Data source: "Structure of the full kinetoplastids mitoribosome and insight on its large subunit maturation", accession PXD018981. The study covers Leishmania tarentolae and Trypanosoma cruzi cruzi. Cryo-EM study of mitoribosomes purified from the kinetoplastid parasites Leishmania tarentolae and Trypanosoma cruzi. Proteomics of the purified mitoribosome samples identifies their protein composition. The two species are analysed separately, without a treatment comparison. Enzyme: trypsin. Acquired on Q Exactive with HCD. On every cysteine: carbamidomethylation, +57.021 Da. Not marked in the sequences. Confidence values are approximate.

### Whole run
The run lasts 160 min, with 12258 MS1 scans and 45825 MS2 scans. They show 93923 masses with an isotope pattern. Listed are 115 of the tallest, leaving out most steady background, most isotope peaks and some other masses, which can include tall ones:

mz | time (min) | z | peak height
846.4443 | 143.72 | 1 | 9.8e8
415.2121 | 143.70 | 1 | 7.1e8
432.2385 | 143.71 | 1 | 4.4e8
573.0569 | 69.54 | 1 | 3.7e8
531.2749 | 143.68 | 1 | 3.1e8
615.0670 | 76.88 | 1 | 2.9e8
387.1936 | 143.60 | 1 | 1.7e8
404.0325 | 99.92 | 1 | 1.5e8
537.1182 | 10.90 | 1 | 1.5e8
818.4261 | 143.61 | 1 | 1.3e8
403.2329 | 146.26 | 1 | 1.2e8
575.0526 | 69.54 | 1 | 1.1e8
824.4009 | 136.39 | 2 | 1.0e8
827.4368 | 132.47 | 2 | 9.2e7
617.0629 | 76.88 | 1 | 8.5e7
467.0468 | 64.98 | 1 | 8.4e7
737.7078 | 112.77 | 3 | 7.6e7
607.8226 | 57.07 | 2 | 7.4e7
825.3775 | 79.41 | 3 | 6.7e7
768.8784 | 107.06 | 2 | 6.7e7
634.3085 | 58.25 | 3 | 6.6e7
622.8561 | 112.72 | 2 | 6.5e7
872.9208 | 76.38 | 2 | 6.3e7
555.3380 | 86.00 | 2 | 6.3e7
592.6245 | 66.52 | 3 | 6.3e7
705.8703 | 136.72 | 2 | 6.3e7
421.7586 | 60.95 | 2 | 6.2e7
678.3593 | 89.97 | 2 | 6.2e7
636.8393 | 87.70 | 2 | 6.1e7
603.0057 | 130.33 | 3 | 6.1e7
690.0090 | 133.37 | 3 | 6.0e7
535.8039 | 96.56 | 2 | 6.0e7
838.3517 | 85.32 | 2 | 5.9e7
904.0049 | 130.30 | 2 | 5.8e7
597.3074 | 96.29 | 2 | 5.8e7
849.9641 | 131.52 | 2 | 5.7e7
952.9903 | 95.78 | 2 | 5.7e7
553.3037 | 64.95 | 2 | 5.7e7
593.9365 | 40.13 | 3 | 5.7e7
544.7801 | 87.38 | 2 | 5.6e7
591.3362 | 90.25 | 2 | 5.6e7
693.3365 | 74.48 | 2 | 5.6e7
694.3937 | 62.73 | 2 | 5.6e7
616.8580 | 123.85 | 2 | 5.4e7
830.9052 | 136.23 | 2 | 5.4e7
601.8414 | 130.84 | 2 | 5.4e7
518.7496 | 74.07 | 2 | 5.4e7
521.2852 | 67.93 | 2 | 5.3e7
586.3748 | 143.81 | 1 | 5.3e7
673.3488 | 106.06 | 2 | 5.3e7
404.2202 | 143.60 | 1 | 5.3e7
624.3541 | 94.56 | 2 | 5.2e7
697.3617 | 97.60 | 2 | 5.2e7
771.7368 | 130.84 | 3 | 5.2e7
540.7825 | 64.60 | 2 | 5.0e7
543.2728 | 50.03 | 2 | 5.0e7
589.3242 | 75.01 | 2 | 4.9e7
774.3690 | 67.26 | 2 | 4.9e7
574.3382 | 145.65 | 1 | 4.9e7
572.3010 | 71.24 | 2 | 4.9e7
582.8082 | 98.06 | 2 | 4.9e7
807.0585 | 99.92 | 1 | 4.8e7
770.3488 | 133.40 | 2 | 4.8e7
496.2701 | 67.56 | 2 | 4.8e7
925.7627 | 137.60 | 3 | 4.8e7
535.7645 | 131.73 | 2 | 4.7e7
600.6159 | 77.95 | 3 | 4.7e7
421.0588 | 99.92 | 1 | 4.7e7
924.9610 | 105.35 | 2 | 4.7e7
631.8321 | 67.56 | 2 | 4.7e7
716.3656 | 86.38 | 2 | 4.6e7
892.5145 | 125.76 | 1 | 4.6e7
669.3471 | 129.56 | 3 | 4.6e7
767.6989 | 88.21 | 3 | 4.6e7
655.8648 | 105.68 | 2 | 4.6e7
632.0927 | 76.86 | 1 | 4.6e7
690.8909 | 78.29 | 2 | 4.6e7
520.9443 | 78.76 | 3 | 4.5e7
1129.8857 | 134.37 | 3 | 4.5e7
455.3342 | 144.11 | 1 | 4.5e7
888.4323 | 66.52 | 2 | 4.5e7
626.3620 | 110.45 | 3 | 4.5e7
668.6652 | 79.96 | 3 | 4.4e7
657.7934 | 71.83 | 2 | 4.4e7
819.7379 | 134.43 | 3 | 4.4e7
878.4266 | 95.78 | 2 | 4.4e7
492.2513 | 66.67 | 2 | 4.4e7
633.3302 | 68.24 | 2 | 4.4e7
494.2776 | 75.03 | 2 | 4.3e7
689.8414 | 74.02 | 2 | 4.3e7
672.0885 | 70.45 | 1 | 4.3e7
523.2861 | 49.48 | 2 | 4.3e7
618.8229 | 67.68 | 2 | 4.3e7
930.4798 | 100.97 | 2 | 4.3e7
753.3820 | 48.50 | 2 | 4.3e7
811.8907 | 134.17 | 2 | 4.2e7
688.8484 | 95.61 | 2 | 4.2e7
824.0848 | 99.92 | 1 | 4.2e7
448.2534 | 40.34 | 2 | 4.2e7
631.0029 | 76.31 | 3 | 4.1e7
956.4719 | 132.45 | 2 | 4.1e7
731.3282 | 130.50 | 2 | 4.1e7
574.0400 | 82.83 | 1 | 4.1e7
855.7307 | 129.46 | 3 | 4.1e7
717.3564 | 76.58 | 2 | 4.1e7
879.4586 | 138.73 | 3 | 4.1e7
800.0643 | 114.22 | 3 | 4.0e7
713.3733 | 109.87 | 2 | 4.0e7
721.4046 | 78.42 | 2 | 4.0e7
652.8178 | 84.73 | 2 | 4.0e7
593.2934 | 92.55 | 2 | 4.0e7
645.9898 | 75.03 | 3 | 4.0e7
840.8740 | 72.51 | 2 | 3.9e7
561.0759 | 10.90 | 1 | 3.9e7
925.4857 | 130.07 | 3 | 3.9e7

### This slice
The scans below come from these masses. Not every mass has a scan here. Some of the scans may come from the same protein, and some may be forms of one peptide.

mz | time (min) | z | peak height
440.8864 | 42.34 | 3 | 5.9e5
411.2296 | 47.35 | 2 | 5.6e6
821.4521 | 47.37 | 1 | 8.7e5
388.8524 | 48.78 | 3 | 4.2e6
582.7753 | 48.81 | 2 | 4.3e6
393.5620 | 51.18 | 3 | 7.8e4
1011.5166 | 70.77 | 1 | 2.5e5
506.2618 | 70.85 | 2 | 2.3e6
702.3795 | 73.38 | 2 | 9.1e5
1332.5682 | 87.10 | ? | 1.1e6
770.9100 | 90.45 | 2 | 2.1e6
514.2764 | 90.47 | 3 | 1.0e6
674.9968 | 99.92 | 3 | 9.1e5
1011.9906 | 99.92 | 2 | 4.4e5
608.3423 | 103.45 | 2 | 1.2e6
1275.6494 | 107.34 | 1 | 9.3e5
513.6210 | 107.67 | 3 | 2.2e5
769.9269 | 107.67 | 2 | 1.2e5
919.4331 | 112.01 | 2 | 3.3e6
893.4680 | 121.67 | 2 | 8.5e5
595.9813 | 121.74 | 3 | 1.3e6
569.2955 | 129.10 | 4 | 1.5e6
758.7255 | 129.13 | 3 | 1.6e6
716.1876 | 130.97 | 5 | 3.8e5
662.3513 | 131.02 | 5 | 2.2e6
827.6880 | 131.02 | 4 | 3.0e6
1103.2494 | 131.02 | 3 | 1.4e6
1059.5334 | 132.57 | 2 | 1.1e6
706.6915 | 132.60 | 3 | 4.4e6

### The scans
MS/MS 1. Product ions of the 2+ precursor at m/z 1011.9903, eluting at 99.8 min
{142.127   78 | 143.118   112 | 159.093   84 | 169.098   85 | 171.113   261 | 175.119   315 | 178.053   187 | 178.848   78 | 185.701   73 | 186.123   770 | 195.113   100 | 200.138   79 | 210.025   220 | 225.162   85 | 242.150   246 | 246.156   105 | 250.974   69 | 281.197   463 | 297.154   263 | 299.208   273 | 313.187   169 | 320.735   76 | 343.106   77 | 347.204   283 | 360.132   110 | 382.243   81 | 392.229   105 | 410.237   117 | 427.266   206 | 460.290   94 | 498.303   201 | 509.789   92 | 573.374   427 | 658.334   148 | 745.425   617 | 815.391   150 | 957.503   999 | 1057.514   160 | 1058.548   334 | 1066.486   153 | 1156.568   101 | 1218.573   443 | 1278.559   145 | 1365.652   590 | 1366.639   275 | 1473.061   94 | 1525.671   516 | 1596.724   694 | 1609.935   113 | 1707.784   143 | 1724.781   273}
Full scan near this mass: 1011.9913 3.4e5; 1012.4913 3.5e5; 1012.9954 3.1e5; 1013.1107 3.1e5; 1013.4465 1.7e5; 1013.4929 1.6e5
Likeliest peptide: GKIQACFCTPDGDLITAR 99%
Annotated peaks: 169.10 b2-NH3; 175.12 y1; 186.12 b2; 242.15 int. IQ; 246.16 y2; 281.20 b3-H2O; 299.21 b3; 313.19 int. IQA; 347.20 y3; 360.13 int. QAC; 410.24 b4-NH3; 427.27 b4; 460.29 y4; 498.30 b5; 573.37 y5; 658.33 b6; 745.43 y7; 957.50 y9; 1058.55 y10; 1066.49 b9; 1218.57 y11; 1278.56 b11; 1365.65 y12; 1525.67 y13; 1596.72 y14; 1724.78 y15

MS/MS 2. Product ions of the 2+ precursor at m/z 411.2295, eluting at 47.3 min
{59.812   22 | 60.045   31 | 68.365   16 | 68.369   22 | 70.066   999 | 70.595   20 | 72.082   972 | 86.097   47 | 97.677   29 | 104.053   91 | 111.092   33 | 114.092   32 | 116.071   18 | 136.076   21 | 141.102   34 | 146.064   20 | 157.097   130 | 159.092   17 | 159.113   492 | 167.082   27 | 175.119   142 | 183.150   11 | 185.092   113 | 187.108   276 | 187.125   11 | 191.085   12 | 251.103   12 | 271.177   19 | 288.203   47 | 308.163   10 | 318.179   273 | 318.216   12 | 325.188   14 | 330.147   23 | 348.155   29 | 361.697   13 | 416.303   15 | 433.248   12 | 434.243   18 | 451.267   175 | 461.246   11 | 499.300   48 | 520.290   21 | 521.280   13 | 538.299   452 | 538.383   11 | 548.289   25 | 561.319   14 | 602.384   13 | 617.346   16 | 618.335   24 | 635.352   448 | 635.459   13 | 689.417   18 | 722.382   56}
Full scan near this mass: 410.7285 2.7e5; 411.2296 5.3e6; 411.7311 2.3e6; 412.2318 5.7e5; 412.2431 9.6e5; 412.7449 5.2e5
Likeliest peptide: VSPSYLR 99%
Annotated peaks: 60.05 immonium S; 70.07 immonium P; 72.08 immonium V; 86.10 immonium L/I; 136.08 immonium Y; 157.10 int. SP-CO; 159.11 a2; 167.08 int. SP-H2O; 175.12 y1; 185.09 int. SP; 187.11 b2; 251.10 int. SY; 271.18 y2-NH3; 288.20 y2; 318.18 y5²⁺; 330.15 int. PSY-H2O; 348.16 int. PSY; 361.70 y6²⁺; 434.24 y3-NH3; 451.27 y3; 520.29 y4-H2O; 538.30 y4; 617.35 y5-H2O; 635.35 y5; 722.38 y6

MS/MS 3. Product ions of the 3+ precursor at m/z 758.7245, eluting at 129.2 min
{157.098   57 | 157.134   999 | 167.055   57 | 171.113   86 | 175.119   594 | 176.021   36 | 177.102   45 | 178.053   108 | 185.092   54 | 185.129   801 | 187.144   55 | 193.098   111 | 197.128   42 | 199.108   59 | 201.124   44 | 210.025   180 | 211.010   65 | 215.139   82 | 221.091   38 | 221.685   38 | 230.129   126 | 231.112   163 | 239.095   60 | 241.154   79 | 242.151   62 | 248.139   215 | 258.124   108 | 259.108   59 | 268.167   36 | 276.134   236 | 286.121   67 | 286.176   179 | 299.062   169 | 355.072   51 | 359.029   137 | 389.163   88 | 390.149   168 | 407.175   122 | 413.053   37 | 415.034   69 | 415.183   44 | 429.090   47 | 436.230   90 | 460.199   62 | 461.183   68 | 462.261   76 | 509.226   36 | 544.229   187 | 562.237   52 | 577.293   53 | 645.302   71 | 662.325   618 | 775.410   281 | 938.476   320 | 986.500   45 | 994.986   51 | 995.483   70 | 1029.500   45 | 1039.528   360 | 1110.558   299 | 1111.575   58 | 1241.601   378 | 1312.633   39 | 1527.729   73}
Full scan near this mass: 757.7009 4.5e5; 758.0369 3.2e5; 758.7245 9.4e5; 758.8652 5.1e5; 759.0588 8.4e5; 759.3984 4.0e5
Likeliest peptide: AITPSEMLVVREELEDMRR 55%; something unlisted 45%
Annotated peaks: 157.13 a2; 175.12 y1; 185.13 b2; 268.17 b3-H2O; 286.18 b3; 415.18 int. TPSE; 462.26 y3; 577.29 y4
Probable second peptide in the scan: QFMATYLPEFNR, 2+, precursor 758.87. Ions: 276.13 b2; 407.18 b3; 436.23 y3; 662.33 y5; 775.41 y6; 938.48 y7; 1039.53 y8; 1110.56 y9; 1241.60 y10

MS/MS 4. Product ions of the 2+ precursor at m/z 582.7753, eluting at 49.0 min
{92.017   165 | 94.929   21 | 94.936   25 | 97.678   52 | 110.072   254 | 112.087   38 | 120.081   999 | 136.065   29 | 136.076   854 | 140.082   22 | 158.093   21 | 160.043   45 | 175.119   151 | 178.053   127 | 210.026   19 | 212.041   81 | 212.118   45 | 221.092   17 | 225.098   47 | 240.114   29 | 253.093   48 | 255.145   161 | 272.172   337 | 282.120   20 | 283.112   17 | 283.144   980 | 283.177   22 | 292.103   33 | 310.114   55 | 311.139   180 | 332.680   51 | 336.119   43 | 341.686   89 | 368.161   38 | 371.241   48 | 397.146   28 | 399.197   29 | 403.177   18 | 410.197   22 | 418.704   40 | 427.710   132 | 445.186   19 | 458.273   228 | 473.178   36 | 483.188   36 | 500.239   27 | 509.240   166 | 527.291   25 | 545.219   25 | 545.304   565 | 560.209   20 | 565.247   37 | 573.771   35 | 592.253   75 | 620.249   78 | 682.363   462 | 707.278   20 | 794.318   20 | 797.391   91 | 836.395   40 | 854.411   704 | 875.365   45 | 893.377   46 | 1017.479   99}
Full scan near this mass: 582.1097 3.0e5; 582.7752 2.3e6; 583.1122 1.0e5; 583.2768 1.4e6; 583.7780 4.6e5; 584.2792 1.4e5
Likeliest peptide: FYGDHSSVPR 99%
Annotated peaks: 110.07 immonium H; 112.09 immonium R-NH3; 120.08 immonium F; 136.08 immonium Y; 158.09 y1-NH3; 175.12 y1; 221.09 int. YG; 225.10 int. HS; 253.09 int. DH; 255.15 y2-NH3; 272.17 y2; 283.14 a2; 310.11 int. GDH; 311.14 b2; 332.68 y6-H2O²⁺; 336.12 int. YGD; 341.69 y6²⁺; 368.16 b3; 371.24 y3; 397.15 int. GDHS; 399.20 y7²⁺; 418.70 y8-H2O²⁺; 427.71 y8²⁺; 458.27 y4; 473.18 int. YGDH; 483.19 b4; 500.24 y9-H2O²⁺; 509.24 y9²⁺; 527.29 y5-H2O; 545.30 y5; 573.77 prec-H2O²⁺; 592.25 a5; 620.25 b5; 682.36 y6; 707.28 b6; 794.32 b7; 797.39 y7; 836.40 y8-H2O; 854.41 y8; 875.37 b8-H2O; 893.38 b8; 1017.48 y9

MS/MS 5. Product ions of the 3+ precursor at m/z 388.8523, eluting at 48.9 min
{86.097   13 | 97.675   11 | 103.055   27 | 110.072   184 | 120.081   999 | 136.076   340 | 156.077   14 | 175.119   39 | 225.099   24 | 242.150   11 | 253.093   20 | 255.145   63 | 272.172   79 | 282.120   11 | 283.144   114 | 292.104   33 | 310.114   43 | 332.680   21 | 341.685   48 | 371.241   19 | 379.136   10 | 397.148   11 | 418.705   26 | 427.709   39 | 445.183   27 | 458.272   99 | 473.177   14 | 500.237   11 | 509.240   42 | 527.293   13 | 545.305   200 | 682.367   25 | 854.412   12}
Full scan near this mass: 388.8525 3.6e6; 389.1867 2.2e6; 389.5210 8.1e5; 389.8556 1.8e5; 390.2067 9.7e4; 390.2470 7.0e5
The same neutral mass as scan 4, in a different charge state and at about the same time. The peaks in common include scan 4's y3, y4, y5, y6, y6²⁺, y8, y8²⁺ and y9²⁺.
Likeliest peptide: FYGDHSSVPR 99%
Annotated peaks: 110.07 immonium H; 120.08 immonium F; 136.08 immonium Y; 175.12 y1; 225.10 int. HS; 253.09 int. DH; 255.15 y2-NH3; 272.17 y2; 283.14 a2; 310.11 int. GDH; 332.68 y6-H2O²⁺; 341.69 y6²⁺; 371.24 y3; 397.15 int. GDHS; 418.71 y8-H2O²⁺; 427.71 y8²⁺; 458.27 y4; 473.18 int. YGDH; 500.24 y9-H2O²⁺; 509.24 y9²⁺; 527.29 y5-H2O; 545.31 y5; 682.37 y6; 854.41 y8

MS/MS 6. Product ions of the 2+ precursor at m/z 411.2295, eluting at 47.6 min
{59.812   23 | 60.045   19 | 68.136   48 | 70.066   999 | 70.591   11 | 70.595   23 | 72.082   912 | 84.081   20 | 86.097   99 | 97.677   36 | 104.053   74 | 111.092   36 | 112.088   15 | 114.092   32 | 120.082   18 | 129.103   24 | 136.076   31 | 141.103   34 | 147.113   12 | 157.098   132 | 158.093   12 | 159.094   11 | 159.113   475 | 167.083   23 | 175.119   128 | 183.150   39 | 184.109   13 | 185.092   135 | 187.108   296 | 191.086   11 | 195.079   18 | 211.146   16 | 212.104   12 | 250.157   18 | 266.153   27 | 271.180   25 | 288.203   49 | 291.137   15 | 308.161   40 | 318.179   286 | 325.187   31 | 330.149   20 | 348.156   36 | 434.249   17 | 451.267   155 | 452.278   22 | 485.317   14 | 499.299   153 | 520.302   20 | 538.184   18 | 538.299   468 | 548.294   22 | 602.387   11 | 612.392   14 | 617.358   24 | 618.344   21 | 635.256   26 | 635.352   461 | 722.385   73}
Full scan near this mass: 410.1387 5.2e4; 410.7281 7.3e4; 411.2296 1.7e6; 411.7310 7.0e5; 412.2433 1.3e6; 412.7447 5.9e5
Same precursor as scan 2 and at about the same time. Recurring here: scan 2's b2, y1, y2, y3, y4, y5, y5²⁺ and y6.
Likeliest peptide: VSPSYLR 99%
Annotated peaks: 60.05 immonium S; 70.07 immonium P; 72.08 immonium V; 86.10 immonium L/I; 112.09 immonium R-NH3; 136.08 immonium Y; 157.10 int. SP-CO; 158.09 y1-NH3; 159.11 a2; 167.08 int. SP-H2O; 175.12 y1; 185.09 int. SP; 187.11 b2; 266.15 b3-H2O; 271.18 y2-NH3; 288.20 y2; 318.18 y5²⁺; 348.16 int. PSY; 451.27 y3; 538.30 y4; 635.35 y5; 722.39 y6

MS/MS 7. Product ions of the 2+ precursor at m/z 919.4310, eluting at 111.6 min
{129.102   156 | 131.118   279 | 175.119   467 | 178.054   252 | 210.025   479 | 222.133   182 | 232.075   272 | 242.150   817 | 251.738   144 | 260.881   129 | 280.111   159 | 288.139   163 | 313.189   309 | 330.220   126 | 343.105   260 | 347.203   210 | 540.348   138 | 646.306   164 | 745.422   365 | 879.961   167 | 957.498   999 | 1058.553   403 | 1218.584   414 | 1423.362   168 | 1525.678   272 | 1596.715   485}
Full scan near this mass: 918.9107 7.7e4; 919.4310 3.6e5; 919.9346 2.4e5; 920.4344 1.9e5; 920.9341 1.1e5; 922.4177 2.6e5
Relative to scan 1, this peptide measures about 185.12 Da lighter. The peaks in common include that scan's y1, y3, y7, y9, y10, y11, y13 and y14. Moved by the same mass: that scan's b4 to 242.15 (b2 here), b5 to 313.19 (b3 here).
Likeliest peptide: IQACFCTPDGDLITAR 99%
Annotated peaks: 175.12 y1; 232.08 int. AC; 242.15 b2; 313.19 b3; 347.20 y3; 745.42 y7; 957.50 y9; 1058.55 y10; 1218.58 y11; 1525.68 y13; 1596.72 y14

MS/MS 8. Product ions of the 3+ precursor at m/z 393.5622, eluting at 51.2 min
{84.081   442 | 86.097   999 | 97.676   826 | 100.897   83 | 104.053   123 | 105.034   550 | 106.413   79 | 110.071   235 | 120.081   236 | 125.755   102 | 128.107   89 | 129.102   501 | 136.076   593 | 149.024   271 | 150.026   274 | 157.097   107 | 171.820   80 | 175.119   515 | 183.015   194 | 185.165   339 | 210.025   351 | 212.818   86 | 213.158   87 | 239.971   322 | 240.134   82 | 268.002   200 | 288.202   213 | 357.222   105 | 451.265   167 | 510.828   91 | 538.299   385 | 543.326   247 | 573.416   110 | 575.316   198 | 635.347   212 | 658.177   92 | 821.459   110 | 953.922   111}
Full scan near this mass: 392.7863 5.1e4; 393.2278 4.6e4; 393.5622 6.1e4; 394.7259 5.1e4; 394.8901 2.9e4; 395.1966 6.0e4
Likeliest peptide: VTRVSPSYLR at M+1 99%
Annotated peaks: 86.10 immonium L/I; 136.08 immonium Y; 175.12 y1; 288.20 y2; 357.22 b3; 451.27 y3; 538.30 y4; 543.33 b5; 635.35 y5; 821.46 y7

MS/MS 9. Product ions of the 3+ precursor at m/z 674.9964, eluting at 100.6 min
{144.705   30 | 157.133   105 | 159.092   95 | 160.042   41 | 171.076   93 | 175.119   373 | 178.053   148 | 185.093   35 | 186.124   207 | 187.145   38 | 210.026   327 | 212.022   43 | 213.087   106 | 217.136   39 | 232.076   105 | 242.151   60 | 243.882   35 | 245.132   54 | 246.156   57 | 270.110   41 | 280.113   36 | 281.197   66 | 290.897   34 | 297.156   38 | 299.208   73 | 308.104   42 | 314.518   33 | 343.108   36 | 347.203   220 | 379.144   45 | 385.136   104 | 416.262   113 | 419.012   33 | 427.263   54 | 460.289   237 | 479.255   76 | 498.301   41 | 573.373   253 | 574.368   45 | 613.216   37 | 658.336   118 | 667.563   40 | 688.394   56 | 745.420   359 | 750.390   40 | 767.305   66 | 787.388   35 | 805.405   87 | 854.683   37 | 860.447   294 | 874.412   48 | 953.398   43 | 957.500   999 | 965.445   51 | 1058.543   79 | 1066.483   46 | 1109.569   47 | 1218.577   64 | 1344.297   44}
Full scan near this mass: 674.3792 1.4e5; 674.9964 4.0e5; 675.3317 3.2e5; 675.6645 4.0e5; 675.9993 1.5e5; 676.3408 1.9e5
The same neutral mass as scan 1, at another charge. The peaks in common include that scan's y2, y3, y4, y5, y7, y9, y10 and y11.
Likeliest peptide: GKIQACFCTPDGDLITAR 99%
Annotated peaks: 175.12 y1; 185.09 int. PD-CO; 186.12 b2; 213.09 int. PD; 232.08 int. AC; 242.15 int. IQ; 246.16 y2; 270.11 int. PDG; 280.11 int. CF-CO; 281.20 b3-H2O; 299.21 b3; 308.10 int. CF; 347.20 y3; 379.14 int. ACF; 385.14 int. PDGD; 427.26 b4; 460.29 y4; 479.26 y9²⁺; 498.30 b5; 573.37 y5; 658.34 b6; 688.39 y6; 745.42 y7; 787.39 b7-H2O; 805.41 b7; 860.45 y8; 957.50 y9; 1058.54 y10; 1066.48 b9; 1218.58 y11

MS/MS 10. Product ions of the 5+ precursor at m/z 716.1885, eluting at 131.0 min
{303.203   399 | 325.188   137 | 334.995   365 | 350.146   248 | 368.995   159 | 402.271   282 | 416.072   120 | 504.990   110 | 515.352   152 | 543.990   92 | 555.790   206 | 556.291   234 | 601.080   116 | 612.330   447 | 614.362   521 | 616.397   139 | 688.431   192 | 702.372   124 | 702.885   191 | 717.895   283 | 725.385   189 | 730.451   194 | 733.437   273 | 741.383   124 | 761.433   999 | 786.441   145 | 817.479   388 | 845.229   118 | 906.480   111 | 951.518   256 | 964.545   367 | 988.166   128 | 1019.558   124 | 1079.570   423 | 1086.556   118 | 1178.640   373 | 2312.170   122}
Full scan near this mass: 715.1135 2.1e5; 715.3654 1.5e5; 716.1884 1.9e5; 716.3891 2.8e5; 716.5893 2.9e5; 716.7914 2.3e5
Likeliest peptide: IRSGSLFPHDLPLYAVNRHPQVDFSNTLVGVK 90%
Annotated peaks: 303.20 y3; 325.19 int. PQV; 350.15 int. PHD; 402.27 y4; 515.35 y5; 555.79 b10²⁺; 556.29 b10²⁺ isotope; 612.33 b11²⁺; 614.36 b6; 616.40 y6; 702.37 y13²⁺; 725.39 b19³⁺; 730.45 y7; 733.44 a7; 761.43 b7; 817.48 y8; 964.55 y9; 1079.57 y10; 1178.64 y11

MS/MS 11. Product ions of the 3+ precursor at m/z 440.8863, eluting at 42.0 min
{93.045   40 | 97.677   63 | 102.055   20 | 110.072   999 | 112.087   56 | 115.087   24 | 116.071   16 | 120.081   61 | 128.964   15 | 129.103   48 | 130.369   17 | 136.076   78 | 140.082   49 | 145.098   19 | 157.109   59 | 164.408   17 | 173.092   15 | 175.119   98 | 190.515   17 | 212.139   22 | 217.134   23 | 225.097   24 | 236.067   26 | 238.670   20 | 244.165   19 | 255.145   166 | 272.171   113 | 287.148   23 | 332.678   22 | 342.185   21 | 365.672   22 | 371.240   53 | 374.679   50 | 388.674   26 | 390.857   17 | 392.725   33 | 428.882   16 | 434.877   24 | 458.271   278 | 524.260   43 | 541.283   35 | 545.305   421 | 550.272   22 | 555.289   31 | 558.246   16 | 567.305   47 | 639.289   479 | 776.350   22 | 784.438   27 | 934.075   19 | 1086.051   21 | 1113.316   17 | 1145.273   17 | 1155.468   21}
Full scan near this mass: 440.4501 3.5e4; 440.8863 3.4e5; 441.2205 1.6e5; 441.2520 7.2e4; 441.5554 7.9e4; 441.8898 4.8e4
Relative to scan 4, this peptide measures about 156.10 Da heavier. Shared peaks include that scan's y1, y2, y3, y4 and y5. Shifted by that mass: that scan's b3 to 524.26 (b4 here), b4 to 639.29 (b5 here), b5 to 776.35 (b6 here).
Likeliest peptide: RFYGDHSSVPR 99%
Annotated peaks: 110.07 immonium H; 112.09 immonium R-NH3; 120.08 immonium F; 136.08 immonium Y; 157.11 y1-H2O; 175.12 y1; 225.10 int. HS; 255.15 y2-NH3; 272.17 y2; 287.15 b2-NH3; 332.68 y6-H2O²⁺; 371.24 y3; 388.67 b6²⁺; 434.88 prec-H2O³⁺; 458.27 y4; 524.26 b4; 545.31 y5; 639.29 b5; 776.35 b6

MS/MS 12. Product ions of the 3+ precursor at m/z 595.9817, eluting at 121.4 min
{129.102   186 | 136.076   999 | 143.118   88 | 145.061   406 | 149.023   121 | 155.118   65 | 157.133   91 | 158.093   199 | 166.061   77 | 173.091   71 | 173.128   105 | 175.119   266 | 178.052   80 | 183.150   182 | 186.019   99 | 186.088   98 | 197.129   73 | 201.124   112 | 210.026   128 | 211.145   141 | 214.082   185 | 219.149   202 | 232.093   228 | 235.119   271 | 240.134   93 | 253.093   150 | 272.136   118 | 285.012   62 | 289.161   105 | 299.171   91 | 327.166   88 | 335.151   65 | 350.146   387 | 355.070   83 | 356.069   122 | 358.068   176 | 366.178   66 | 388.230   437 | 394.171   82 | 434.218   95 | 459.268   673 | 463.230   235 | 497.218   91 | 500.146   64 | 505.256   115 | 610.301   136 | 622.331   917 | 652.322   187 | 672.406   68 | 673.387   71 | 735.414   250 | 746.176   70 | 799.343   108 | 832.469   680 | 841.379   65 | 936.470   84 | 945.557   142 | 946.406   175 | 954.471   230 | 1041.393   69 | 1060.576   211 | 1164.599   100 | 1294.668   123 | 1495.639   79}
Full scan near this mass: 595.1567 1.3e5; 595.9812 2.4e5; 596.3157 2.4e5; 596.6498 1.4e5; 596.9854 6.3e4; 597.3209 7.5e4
Likeliest peptide: SGSLFPHDLPLYAVNR 99%
Annotated peaks: 136.08 immonium Y; 145.06 b2; 158.09 y1-NH3; 173.13 int. SL-CO; 175.12 y1; 183.15 int. LP-CO; 201.12 int. SL; 211.15 int. LP; 214.08 b3-H2O; 232.09 b3; 235.12 int. PH; 253.09 int. HD; 272.14 y2-NH3; 289.16 y2; 327.17 b4-H2O; 350.15 int. PHD; 366.18 int. HDL; 388.23 y3; 459.27 y4; 463.23 int. PHDL; 497.22 int. FPHD; 622.33 y5; 735.41 y6; 832.47 y7; 841.38 b8; 945.56 y8; 954.47 b9; 1060.58 y9; 1164.60 b11

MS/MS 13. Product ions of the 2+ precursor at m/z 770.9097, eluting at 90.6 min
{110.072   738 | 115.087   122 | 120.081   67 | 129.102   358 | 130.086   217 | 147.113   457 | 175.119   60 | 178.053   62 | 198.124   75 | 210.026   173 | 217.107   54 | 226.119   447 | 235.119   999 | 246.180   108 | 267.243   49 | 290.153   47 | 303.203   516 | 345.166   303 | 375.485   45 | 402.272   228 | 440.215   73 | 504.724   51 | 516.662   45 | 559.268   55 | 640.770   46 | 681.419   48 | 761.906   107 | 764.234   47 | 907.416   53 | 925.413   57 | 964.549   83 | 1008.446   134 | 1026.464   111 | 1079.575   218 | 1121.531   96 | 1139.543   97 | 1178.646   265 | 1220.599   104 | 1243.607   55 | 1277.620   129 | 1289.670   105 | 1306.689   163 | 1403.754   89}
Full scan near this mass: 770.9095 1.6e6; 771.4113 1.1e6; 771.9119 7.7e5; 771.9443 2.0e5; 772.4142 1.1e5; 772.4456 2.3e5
Compared with scan 10, the neutral mass is about 2036.10 Da lighter. The peaks in common include that scan's y3, y4, y9, y10 and y11.
Likeliest peptide: HPQVDFSNTLVGVK 99%
Annotated peaks: 110.07 immonium H; 120.08 immonium F; 129.10 y1-H2O; 130.09 y1-NH3; 147.11 y1; 198.12 int. PQ-CO; 217.11 b2-H2O; 226.12 int. PQ; 235.12 b2; 246.18 y2; 303.20 y3; 345.17 b3-H2O; 402.27 y4; 440.22 int. PQVD; 559.27 b5-H2O; 761.91 prec-H2O²⁺; 925.41 b8; 964.55 y9; 1008.45 b9-H2O; 1026.46 b9; 1079.58 y10; 1121.53 b10-H2O; 1139.54 b10; 1178.65 y11; 1220.60 b11-H2O; 1277.62 b12-H2O; 1289.67 y12-NH3; 1306.69 y12; 1403.75 y13

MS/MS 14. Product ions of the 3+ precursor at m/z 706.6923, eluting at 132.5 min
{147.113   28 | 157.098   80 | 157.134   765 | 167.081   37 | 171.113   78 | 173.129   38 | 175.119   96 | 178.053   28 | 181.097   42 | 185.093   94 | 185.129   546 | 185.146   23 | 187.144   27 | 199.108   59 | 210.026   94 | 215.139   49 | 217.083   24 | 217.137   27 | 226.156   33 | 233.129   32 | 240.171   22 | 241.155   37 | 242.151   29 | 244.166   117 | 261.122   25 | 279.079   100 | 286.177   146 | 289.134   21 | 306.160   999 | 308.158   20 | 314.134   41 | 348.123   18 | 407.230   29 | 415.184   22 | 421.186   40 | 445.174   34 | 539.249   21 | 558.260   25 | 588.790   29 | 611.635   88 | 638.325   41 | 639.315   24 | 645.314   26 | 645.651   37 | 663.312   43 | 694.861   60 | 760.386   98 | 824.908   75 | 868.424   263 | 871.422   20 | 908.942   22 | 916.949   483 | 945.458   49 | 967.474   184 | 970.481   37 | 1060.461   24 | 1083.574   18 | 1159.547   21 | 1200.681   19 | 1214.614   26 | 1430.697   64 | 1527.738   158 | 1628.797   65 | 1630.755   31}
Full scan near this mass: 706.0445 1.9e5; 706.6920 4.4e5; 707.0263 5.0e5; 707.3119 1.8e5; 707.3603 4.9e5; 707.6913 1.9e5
Likeliest peptide: AITPSEMLVVREELEDMR 99%
Annotated peaks: 157.10 int. PS-CO; 157.13 a2; 167.08 int. PS-H2O; 171.11 int. TP-CO; 175.12 y1; 181.10 int. TP-H2O; 185.09 int. PS; 185.13 b2; 187.14 int. IT-CO; 199.11 int. TP; 215.14 int. IT; 217.08 int. SE; 286.18 b3; 289.13 y2-NH3; 306.16 y2; 314.13 int. PSE; 348.12 int. SEM; 415.18 int. TPSE; 421.19 y3; 445.17 int. PSEM; 539.25 y8²⁺; 558.26 int. PSEML; 588.79 y9²⁺; 611.64 y15³⁺; 638.33 y10²⁺; 645.31 y16³⁺; 645.65 y16³⁺ isotope; 663.31 y5; 694.86 y11²⁺; 760.39 y12²⁺; 824.91 y13²⁺; 868.42 y14²⁺; 916.95 y15²⁺; 967.47 y16²⁺; 1159.55 y9-NH3

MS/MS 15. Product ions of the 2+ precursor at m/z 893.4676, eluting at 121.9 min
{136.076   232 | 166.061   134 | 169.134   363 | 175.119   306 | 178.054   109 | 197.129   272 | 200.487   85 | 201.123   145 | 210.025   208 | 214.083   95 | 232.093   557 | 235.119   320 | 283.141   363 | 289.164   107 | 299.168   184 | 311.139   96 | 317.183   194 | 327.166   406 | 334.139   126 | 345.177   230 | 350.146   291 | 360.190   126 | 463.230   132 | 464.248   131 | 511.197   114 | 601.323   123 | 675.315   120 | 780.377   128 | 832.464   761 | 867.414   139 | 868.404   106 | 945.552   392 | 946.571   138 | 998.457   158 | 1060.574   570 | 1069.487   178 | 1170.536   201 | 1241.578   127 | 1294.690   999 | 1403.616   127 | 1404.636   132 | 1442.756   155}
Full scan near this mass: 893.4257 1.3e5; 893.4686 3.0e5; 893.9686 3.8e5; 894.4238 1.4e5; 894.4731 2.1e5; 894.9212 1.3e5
The same neutral mass as scan 12, at another charge and at about the same time. The peaks in common include scan 12's b3, y1, y2, y7, y8 and y9.
Likeliest peptide: SGSLFPHDLPLYAVNR 99%
Annotated peaks: 136.08 immonium Y; 175.12 y1; 201.12 int. SL; 214.08 b3-H2O; 232.09 b3; 235.12 int. PH; 289.16 y2; 317.18 a4; 327.17 b4-H2O; 345.18 b4; 350.15 int. PHD; 463.23 int. PHDL; 832.46 y7; 945.55 y8; 1060.57 y9; 1294.69 y11

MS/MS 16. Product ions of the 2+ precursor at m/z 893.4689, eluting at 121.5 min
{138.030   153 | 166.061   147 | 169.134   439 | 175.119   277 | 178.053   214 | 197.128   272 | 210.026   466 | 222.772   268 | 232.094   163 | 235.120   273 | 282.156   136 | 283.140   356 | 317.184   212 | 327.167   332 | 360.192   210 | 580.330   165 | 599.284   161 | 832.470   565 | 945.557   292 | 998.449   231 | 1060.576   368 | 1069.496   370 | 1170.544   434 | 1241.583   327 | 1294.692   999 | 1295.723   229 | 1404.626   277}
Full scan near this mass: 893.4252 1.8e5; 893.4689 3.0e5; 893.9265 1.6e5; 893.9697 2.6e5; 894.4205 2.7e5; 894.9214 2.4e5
The same neutral mass as scan 12, in a different charge state and at about the same time. Shared peaks include scan 12's b3, y1, y7, y8 and y9.
Likeliest peptide: SGSLFPHDLPLYAVNR 90%
Annotated peaks: 175.12 y1; 232.09 b3; 327.17 b4-H2O; 832.47 y7; 945.56 y8; 1060.58 y9; 1294.69 y11

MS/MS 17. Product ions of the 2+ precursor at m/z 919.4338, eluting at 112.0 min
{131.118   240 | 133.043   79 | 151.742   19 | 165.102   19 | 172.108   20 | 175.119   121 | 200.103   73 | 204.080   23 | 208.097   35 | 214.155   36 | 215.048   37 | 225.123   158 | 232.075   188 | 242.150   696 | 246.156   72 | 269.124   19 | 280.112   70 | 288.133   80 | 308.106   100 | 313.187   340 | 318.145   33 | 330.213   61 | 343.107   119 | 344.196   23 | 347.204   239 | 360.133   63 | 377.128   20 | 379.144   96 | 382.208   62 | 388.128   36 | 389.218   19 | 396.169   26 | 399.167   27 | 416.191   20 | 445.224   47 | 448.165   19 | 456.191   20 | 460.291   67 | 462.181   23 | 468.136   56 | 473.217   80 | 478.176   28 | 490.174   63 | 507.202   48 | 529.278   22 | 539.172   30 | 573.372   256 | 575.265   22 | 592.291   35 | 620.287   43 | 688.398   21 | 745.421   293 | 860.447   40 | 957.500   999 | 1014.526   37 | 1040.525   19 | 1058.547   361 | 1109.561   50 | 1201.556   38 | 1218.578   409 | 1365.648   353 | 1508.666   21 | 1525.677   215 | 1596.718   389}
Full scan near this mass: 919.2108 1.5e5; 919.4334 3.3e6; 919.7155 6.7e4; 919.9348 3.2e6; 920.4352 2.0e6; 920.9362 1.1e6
The same precursor as scan 7 and at about the same time. Recurring here: that scan's y1, y3, y7, y9, y10, y11, y13 and y14.
Likeliest peptide: IQACFCTPDGDLITAR 99%
Annotated peaks: 133.04 immonium C(cam); 172.11 int. QA-CO; 175.12 y1; 200.10 int. QA; 204.08 int. AC-CO; 214.16 a2; 225.12 b2-NH3; 232.08 int. AC; 242.15 b2; 246.16 y2; 280.11 int. CF-CO; 308.11 int. CF; 313.19 b3; 347.20 y3; 360.13 int. QAC; 379.14 int. ACF; 445.22 a4; 456.19 b4-NH3; 460.29 y4; 468.14 int. CFC; 473.22 b4; 507.20 int. QACF; 539.17 int. ACFC; 573.37 y5; 592.29 a5; 620.29 b5; 688.40 y6; 745.42 y7; 860.45 y8; 957.50 y9; 1058.55 y10; 1201.56 y11-NH3; 1218.58 y11; 1365.65 y12; 1525.68 y13; 1596.72 y14

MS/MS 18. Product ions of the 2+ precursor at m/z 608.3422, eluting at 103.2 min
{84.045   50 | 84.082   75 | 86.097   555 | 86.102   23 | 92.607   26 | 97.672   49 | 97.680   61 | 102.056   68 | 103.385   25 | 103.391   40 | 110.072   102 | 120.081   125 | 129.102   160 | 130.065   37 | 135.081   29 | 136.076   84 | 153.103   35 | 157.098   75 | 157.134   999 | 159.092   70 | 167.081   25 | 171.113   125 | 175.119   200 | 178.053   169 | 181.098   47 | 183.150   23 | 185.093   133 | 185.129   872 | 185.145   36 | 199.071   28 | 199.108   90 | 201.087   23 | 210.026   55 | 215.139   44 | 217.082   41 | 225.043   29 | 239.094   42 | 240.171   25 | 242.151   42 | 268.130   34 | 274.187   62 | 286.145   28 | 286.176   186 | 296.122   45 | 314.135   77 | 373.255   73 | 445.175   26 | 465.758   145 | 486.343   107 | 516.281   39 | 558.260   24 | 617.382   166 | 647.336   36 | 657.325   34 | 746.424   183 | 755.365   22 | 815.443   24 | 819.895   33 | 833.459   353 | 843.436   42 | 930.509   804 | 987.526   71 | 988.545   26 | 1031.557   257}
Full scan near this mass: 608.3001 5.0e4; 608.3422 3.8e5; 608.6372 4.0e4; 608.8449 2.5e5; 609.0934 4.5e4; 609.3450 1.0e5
Compared with scan 14, the neutral mass is about 902.39 Da lighter. Recurring here: that scan's b2, b3 and y1. Shifted by that mass, divided by the ion's charge: scan 14's y15²⁺ to 465.76 (y8²⁺ here), y16²⁺ to 516.28 (y9²⁺ here).
Likeliest peptide: AITPSEMLVVR 99%
Annotated peaks: 84.05 immonium E-H2O; 86.10 immonium L/I; 102.06 immonium E; 157.10 int. PS-CO; 157.13 a2; 167.08 int. PS-H2O; 171.11 int. TP-CO; 175.12 y1; 181.10 int. TP-H2O; 185.09 int. PS; 185.13 b2; 199.07 int. SE-H2O; 199.11 int. TP; 215.14 int. IT; 217.08 int. SE; 274.19 y2; 286.18 b3; 296.12 int. PSE-H2O; 314.14 int. PSE; 373.26 y3; 445.18 int. PSEM; 465.76 y8²⁺; 486.34 y4; 516.28 y9²⁺; 558.26 int. PSEML; 617.38 y5; 657.33 int. PSEMLV; 746.42 y6; 815.44 y7-H2O; 833.46 y7; 843.44 b8; 930.51 y8; 1031.56 y9

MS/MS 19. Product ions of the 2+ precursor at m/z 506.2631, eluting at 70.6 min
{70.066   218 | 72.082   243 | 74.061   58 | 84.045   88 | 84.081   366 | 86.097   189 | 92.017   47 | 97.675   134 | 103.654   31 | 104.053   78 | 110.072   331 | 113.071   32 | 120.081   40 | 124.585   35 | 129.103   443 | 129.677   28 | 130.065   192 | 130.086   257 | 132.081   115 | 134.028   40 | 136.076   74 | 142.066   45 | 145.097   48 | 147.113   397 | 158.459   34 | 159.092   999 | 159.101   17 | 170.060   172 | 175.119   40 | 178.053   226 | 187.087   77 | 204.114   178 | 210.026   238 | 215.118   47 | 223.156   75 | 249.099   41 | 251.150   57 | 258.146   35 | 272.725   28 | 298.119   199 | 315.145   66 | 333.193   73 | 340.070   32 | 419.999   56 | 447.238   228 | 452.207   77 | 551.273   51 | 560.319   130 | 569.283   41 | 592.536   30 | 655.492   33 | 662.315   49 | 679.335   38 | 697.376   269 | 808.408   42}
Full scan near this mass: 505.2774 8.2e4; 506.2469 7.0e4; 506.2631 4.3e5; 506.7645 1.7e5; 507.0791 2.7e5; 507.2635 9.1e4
Likeliest peptide: WQHIGGWK 99%
Annotated peaks: 84.05 immonium Q-NH3; 84.08 immonium K-NH3; 86.10 immonium L/I; 110.07 immonium H; 129.10 y1-H2O; 130.09 y1-NH3; 147.11 y1; 159.09 immonium W; 223.16 int. HI-CO; 251.15 int. HI; 298.12 b2-NH3; 315.15 b2; 333.19 y2; 447.24 y4; 452.21 b3; 560.32 y5; 662.32 b6-NH3; 679.34 b6; 697.38 y6; 808.41 y7-NH3

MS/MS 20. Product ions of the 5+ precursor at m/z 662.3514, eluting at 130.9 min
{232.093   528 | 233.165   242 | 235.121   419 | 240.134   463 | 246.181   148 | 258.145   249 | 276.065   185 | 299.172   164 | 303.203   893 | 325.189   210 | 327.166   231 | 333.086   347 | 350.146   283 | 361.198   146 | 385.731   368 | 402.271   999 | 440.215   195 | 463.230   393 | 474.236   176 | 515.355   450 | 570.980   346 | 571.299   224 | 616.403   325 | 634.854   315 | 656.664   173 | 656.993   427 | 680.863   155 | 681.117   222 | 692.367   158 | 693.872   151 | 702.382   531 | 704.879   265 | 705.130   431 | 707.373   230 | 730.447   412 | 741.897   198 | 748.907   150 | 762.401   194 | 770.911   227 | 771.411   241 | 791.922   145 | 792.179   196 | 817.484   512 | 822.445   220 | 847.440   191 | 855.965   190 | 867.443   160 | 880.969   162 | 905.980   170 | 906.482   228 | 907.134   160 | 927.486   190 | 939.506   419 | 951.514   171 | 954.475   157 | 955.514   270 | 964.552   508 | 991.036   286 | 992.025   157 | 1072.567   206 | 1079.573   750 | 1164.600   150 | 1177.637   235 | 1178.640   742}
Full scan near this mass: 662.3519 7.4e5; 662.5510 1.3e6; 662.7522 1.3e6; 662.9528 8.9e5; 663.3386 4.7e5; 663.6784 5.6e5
Against scan 10, the neutral mass is about 269.19 Da lighter. Shared peaks include that scan's y5, y6, y7, y8, y9, y10, y11 and y13²⁺.
Likeliest peptide: SGSLFPHDLPLYAVNRHPQVDFSNTLVGVK 99%
Annotated peaks: 232.09 b3; 235.12 int. PH; 240.13 int. GSL-H2O; 246.18 y2; 258.15 int. GSL; 303.20 y3; 325.19 int. PQV; 327.17 b4-H2O; 350.15 int. PHD; 402.27 y4; 440.22 int. PQVD; 463.23 int. PHDL; 474.24 b5-H2O; 515.36 y5; 616.40 y6; 693.87 y13-NH3²⁺; 702.38 y13²⁺; 730.45 y7; 762.40 y14-NH3²⁺; 770.91 y14²⁺; 771.41 y14²⁺ isotope; 817.48 y8; 905.98 y16²⁺; 906.48 y16²⁺ isotope; 939.51 y25³⁺; 954.48 b9; 955.51 y17²⁺; 964.55 y9; 991.04 y18²⁺; 1072.57 y19²⁺; 1079.57 y10; 1164.60 b11; 1177.64 y21²⁺; 1178.64 y11

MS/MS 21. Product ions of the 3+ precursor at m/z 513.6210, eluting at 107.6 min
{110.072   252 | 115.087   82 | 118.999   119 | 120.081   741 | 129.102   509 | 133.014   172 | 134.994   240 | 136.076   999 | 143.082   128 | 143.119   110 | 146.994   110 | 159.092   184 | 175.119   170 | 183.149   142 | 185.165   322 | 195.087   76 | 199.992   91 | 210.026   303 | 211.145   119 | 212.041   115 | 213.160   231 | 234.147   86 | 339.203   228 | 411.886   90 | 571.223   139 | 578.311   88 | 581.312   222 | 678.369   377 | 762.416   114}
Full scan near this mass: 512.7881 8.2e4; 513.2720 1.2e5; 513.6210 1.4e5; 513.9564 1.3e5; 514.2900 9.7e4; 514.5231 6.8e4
Likeliest peptide: LVYPLQFPPATHR 90%
Annotated peaks: 110.07 immonium H; 120.08 immonium F; 136.08 immonium Y; 175.12 y1; 183.15 int. PL-CO; 185.17 a2; 211.15 int. PL; 213.16 b2; 339.20 int. PLQ; 581.31 y5; 678.37 y6

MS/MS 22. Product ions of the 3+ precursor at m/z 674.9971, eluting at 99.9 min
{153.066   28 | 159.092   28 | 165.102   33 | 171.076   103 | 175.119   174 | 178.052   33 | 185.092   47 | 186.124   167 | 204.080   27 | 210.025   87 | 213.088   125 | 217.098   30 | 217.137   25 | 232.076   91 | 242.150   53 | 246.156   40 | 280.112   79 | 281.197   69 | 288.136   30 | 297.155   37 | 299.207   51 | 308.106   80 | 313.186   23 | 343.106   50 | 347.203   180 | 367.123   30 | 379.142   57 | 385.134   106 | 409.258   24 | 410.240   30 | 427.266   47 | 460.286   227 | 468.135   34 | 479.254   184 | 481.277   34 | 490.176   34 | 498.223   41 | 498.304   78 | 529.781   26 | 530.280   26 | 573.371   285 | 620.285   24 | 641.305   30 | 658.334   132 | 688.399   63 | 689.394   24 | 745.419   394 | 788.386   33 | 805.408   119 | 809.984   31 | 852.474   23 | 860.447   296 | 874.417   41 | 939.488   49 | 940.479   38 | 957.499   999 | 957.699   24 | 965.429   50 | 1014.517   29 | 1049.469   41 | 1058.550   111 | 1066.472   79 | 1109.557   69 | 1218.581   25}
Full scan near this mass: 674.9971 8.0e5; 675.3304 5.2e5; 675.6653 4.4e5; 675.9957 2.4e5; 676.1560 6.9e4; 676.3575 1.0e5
Same precursor as scan 9. The peaks in common include that scan's y5, y6, y7, y8, y9, y9²⁺, y10 and y11.
Likeliest peptide: GKIQACFCTPDGDLITAR 99%
Annotated peaks: 165.10 y3-H2O²⁺; 175.12 y1; 185.09 int. PD-CO; 186.12 b2; 204.08 int. AC-CO; 213.09 int. PD; 232.08 int. AC; 242.15 int. IQ; 246.16 y2; 280.11 int. CF-CO; 281.20 b3-H2O; 299.21 b3; 308.11 int. CF; 313.19 int. IQA; 347.20 y3; 379.14 int. ACF; 385.13 int. PDGD; 409.26 b4-H2O; 410.24 b4-NH3; 427.27 b4; 460.29 y4; 468.14 int. CFC; 479.25 y9²⁺; 481.28 b5-NH3; 498.30 b5; 529.78 y10²⁺; 530.28 y10²⁺ isotope; 573.37 y5; 641.31 b6-NH3; 658.33 b6; 688.40 y6; 745.42 y7; 805.41 b7; 860.45 y8; 939.49 y9-H2O; 940.48 y9-NH3; 957.50 y9; 965.43 b8; 1058.55 y10; 1066.47 b9; 1218.58 y11

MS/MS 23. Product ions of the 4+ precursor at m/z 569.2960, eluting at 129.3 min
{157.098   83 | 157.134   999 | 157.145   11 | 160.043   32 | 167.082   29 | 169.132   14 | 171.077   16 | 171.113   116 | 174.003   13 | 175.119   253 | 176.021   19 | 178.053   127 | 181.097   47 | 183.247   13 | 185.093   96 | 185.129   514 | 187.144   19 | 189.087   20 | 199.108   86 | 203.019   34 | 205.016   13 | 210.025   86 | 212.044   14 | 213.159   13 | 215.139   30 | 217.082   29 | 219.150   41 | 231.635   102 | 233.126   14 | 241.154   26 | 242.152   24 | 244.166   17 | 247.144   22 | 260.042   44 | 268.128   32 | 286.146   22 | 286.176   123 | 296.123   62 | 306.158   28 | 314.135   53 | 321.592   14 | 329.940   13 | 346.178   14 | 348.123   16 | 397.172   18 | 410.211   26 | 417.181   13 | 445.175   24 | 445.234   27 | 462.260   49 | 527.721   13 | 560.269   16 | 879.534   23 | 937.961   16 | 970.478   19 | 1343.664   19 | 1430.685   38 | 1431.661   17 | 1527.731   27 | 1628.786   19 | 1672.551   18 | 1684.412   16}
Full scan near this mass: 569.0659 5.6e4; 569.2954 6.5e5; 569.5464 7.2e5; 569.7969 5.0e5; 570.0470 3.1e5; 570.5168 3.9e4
Compared with scan 14, the neutral mass is about 156.10 Da heavier. Recurring here: that scan's b2, b3 and y1. Shifted by that mass: scan 14's y2 to 462.26 (y3 here).
Likeliest peptide: AITPSEMLVVREELEDMRR 55%; something unlisted 45%
Annotated peaks: 157.10 int. PS-CO; 157.13 a2; 167.08 int. PS-H2O; 171.11 int. TP-CO; 175.12 y1; 181.10 int. TP-H2O; 185.09 int. PS; 185.13 b2; 187.14 int. IT-CO; 189.09 int. SE-CO; 199.11 int. TP; 213.16 int. LV; 215.14 int. IT; 217.08 int. SE; 231.64 y3²⁺; 286.18 b3; 296.12 int. PSE-H2O; 314.14 int. PSE; 348.12 int. SEM; 410.21 y6²⁺; 445.18 int. PSEM; 445.23 y3-NH3; 462.26 y3; 937.96 y15-NH3²⁺

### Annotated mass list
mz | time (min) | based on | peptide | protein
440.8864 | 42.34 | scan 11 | RFYGDHSSVPR | Mitochondrial small ribosomal subunit Rsm22 (A0A640KIN5)
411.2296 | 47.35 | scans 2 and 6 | VSPSYLR | Mitochondrial small ribosomal subunit Rsm22 (A0A640KIN5)
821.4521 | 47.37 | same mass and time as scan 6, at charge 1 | VSPSYLR | Mitochondrial small ribosomal subunit Rsm22 (A0A640KIN5)
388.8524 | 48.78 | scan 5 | FYGDHSSVPR | Mitochondrial small ribosomal subunit Rsm22 (A0A640KIN5)
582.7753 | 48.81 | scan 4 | FYGDHSSVPR | Mitochondrial small ribosomal subunit Rsm22 (A0A640KIN5)
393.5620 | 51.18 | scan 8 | VTRVSPSYLR at M+1 | Mitochondrial small ribosomal subunit Rsm22 (A0A640KIN5)
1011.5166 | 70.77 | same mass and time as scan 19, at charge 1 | WQHIGGWK | Mitochondrial small ribosomal subunit Rsm22 (A0A640KIN5)
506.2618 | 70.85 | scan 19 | WQHIGGWK | Mitochondrial small ribosomal subunit Rsm22 (A0A640KIN5)
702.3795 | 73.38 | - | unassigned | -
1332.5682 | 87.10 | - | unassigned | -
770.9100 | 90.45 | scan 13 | HPQVDFSNTLVGVK | Mitochondrial small ribosomal subunit Rsm22 (A0A640KIN5)
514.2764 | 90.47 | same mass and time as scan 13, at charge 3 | HPQVDFSNTLVGVK | Mitochondrial small ribosomal subunit Rsm22 (A0A640KIN5)
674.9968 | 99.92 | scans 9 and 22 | GKIQACFCTPDGDLITAR | Mitochondrial small ribosomal subunit Rsm22 (A0A640KIN5)
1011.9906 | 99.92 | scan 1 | GKIQACFCTPDGDLITAR | Mitochondrial small ribosomal subunit Rsm22 (A0A640KIN5)
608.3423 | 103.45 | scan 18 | AITPSEMLVVR | Mitochondrial small ribosomal subunit Rsm22 (A0A640KIN5)
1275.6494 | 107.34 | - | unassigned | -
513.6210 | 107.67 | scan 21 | LVYPLQFPPATHR | Mitochondrial small ribosomal subunit Rsm22 (A0A640KIN5)
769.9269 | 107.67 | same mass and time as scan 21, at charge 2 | LVYPLQFPPATHR | Mitochondrial small ribosomal subunit Rsm22 (A0A640KIN5)
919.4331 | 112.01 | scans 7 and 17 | IQACFCTPDGDLITAR | Mitochondrial small ribosomal subunit Rsm22 (A0A640KIN5)
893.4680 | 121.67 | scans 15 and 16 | SGSLFPHDLPLYAVNR | Mitochondrial small ribosomal subunit Rsm22 (A0A640KIN5)
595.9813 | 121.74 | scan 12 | SGSLFPHDLPLYAVNR | Mitochondrial small ribosomal subunit Rsm22 (A0A640KIN5)
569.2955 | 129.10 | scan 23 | AITPSEMLVVREELEDMRR (uncertain) | Mitochondrial small ribosomal subunit Rsm22 (A0A640KIN5), if the peptide is right
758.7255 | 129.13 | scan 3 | AITPSEMLVVREELEDMRR (uncertain) | Mitochondrial small ribosomal subunit Rsm22 (A0A640KIN5), if the peptide is right
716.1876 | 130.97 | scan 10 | IRSGSLFPHDLPLYAVNRHPQVDFSNTLVGVK | Mitochondrial small ribosomal subunit Rsm22 (A0A640KIN5)
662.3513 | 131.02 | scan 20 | SGSLFPHDLPLYAVNRHPQVDFSNTLVGVK | Mitochondrial small ribosomal subunit Rsm22 (A0A640KIN5)
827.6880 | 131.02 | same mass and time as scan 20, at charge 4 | SGSLFPHDLPLYAVNRHPQVDFSNTLVGVK | Mitochondrial small ribosomal subunit Rsm22 (A0A640KIN5)
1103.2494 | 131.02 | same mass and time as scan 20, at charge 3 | SGSLFPHDLPLYAVNRHPQVDFSNTLVGVK | Mitochondrial small ribosomal subunit Rsm22 (A0A640KIN5)
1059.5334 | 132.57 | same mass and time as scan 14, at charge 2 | AITPSEMLVVREELEDMR | Mitochondrial small ribosomal subunit Rsm22 (A0A640KIN5)
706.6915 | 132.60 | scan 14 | AITPSEMLVVREELEDMR | Mitochondrial small ribosomal subunit Rsm22 (A0A640KIN5)

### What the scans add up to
- Scans 1, 2, 4, 5, 6, 7, 8, 9, 10, 11, 12, 13, 14, 15, 16, 17, 18, 19, 20, 21 and 22: 14 peptides of Mitochondrial small ribosomal subunit Rsm22 (LtaPh_2403200, A0A640KIN5). These scans cover residues 768-780, 795-812, 815-824, 833-850, 854-864, 870-877 and 882-913 of its 1040 residues. Scans 3 and 23 may belong here too.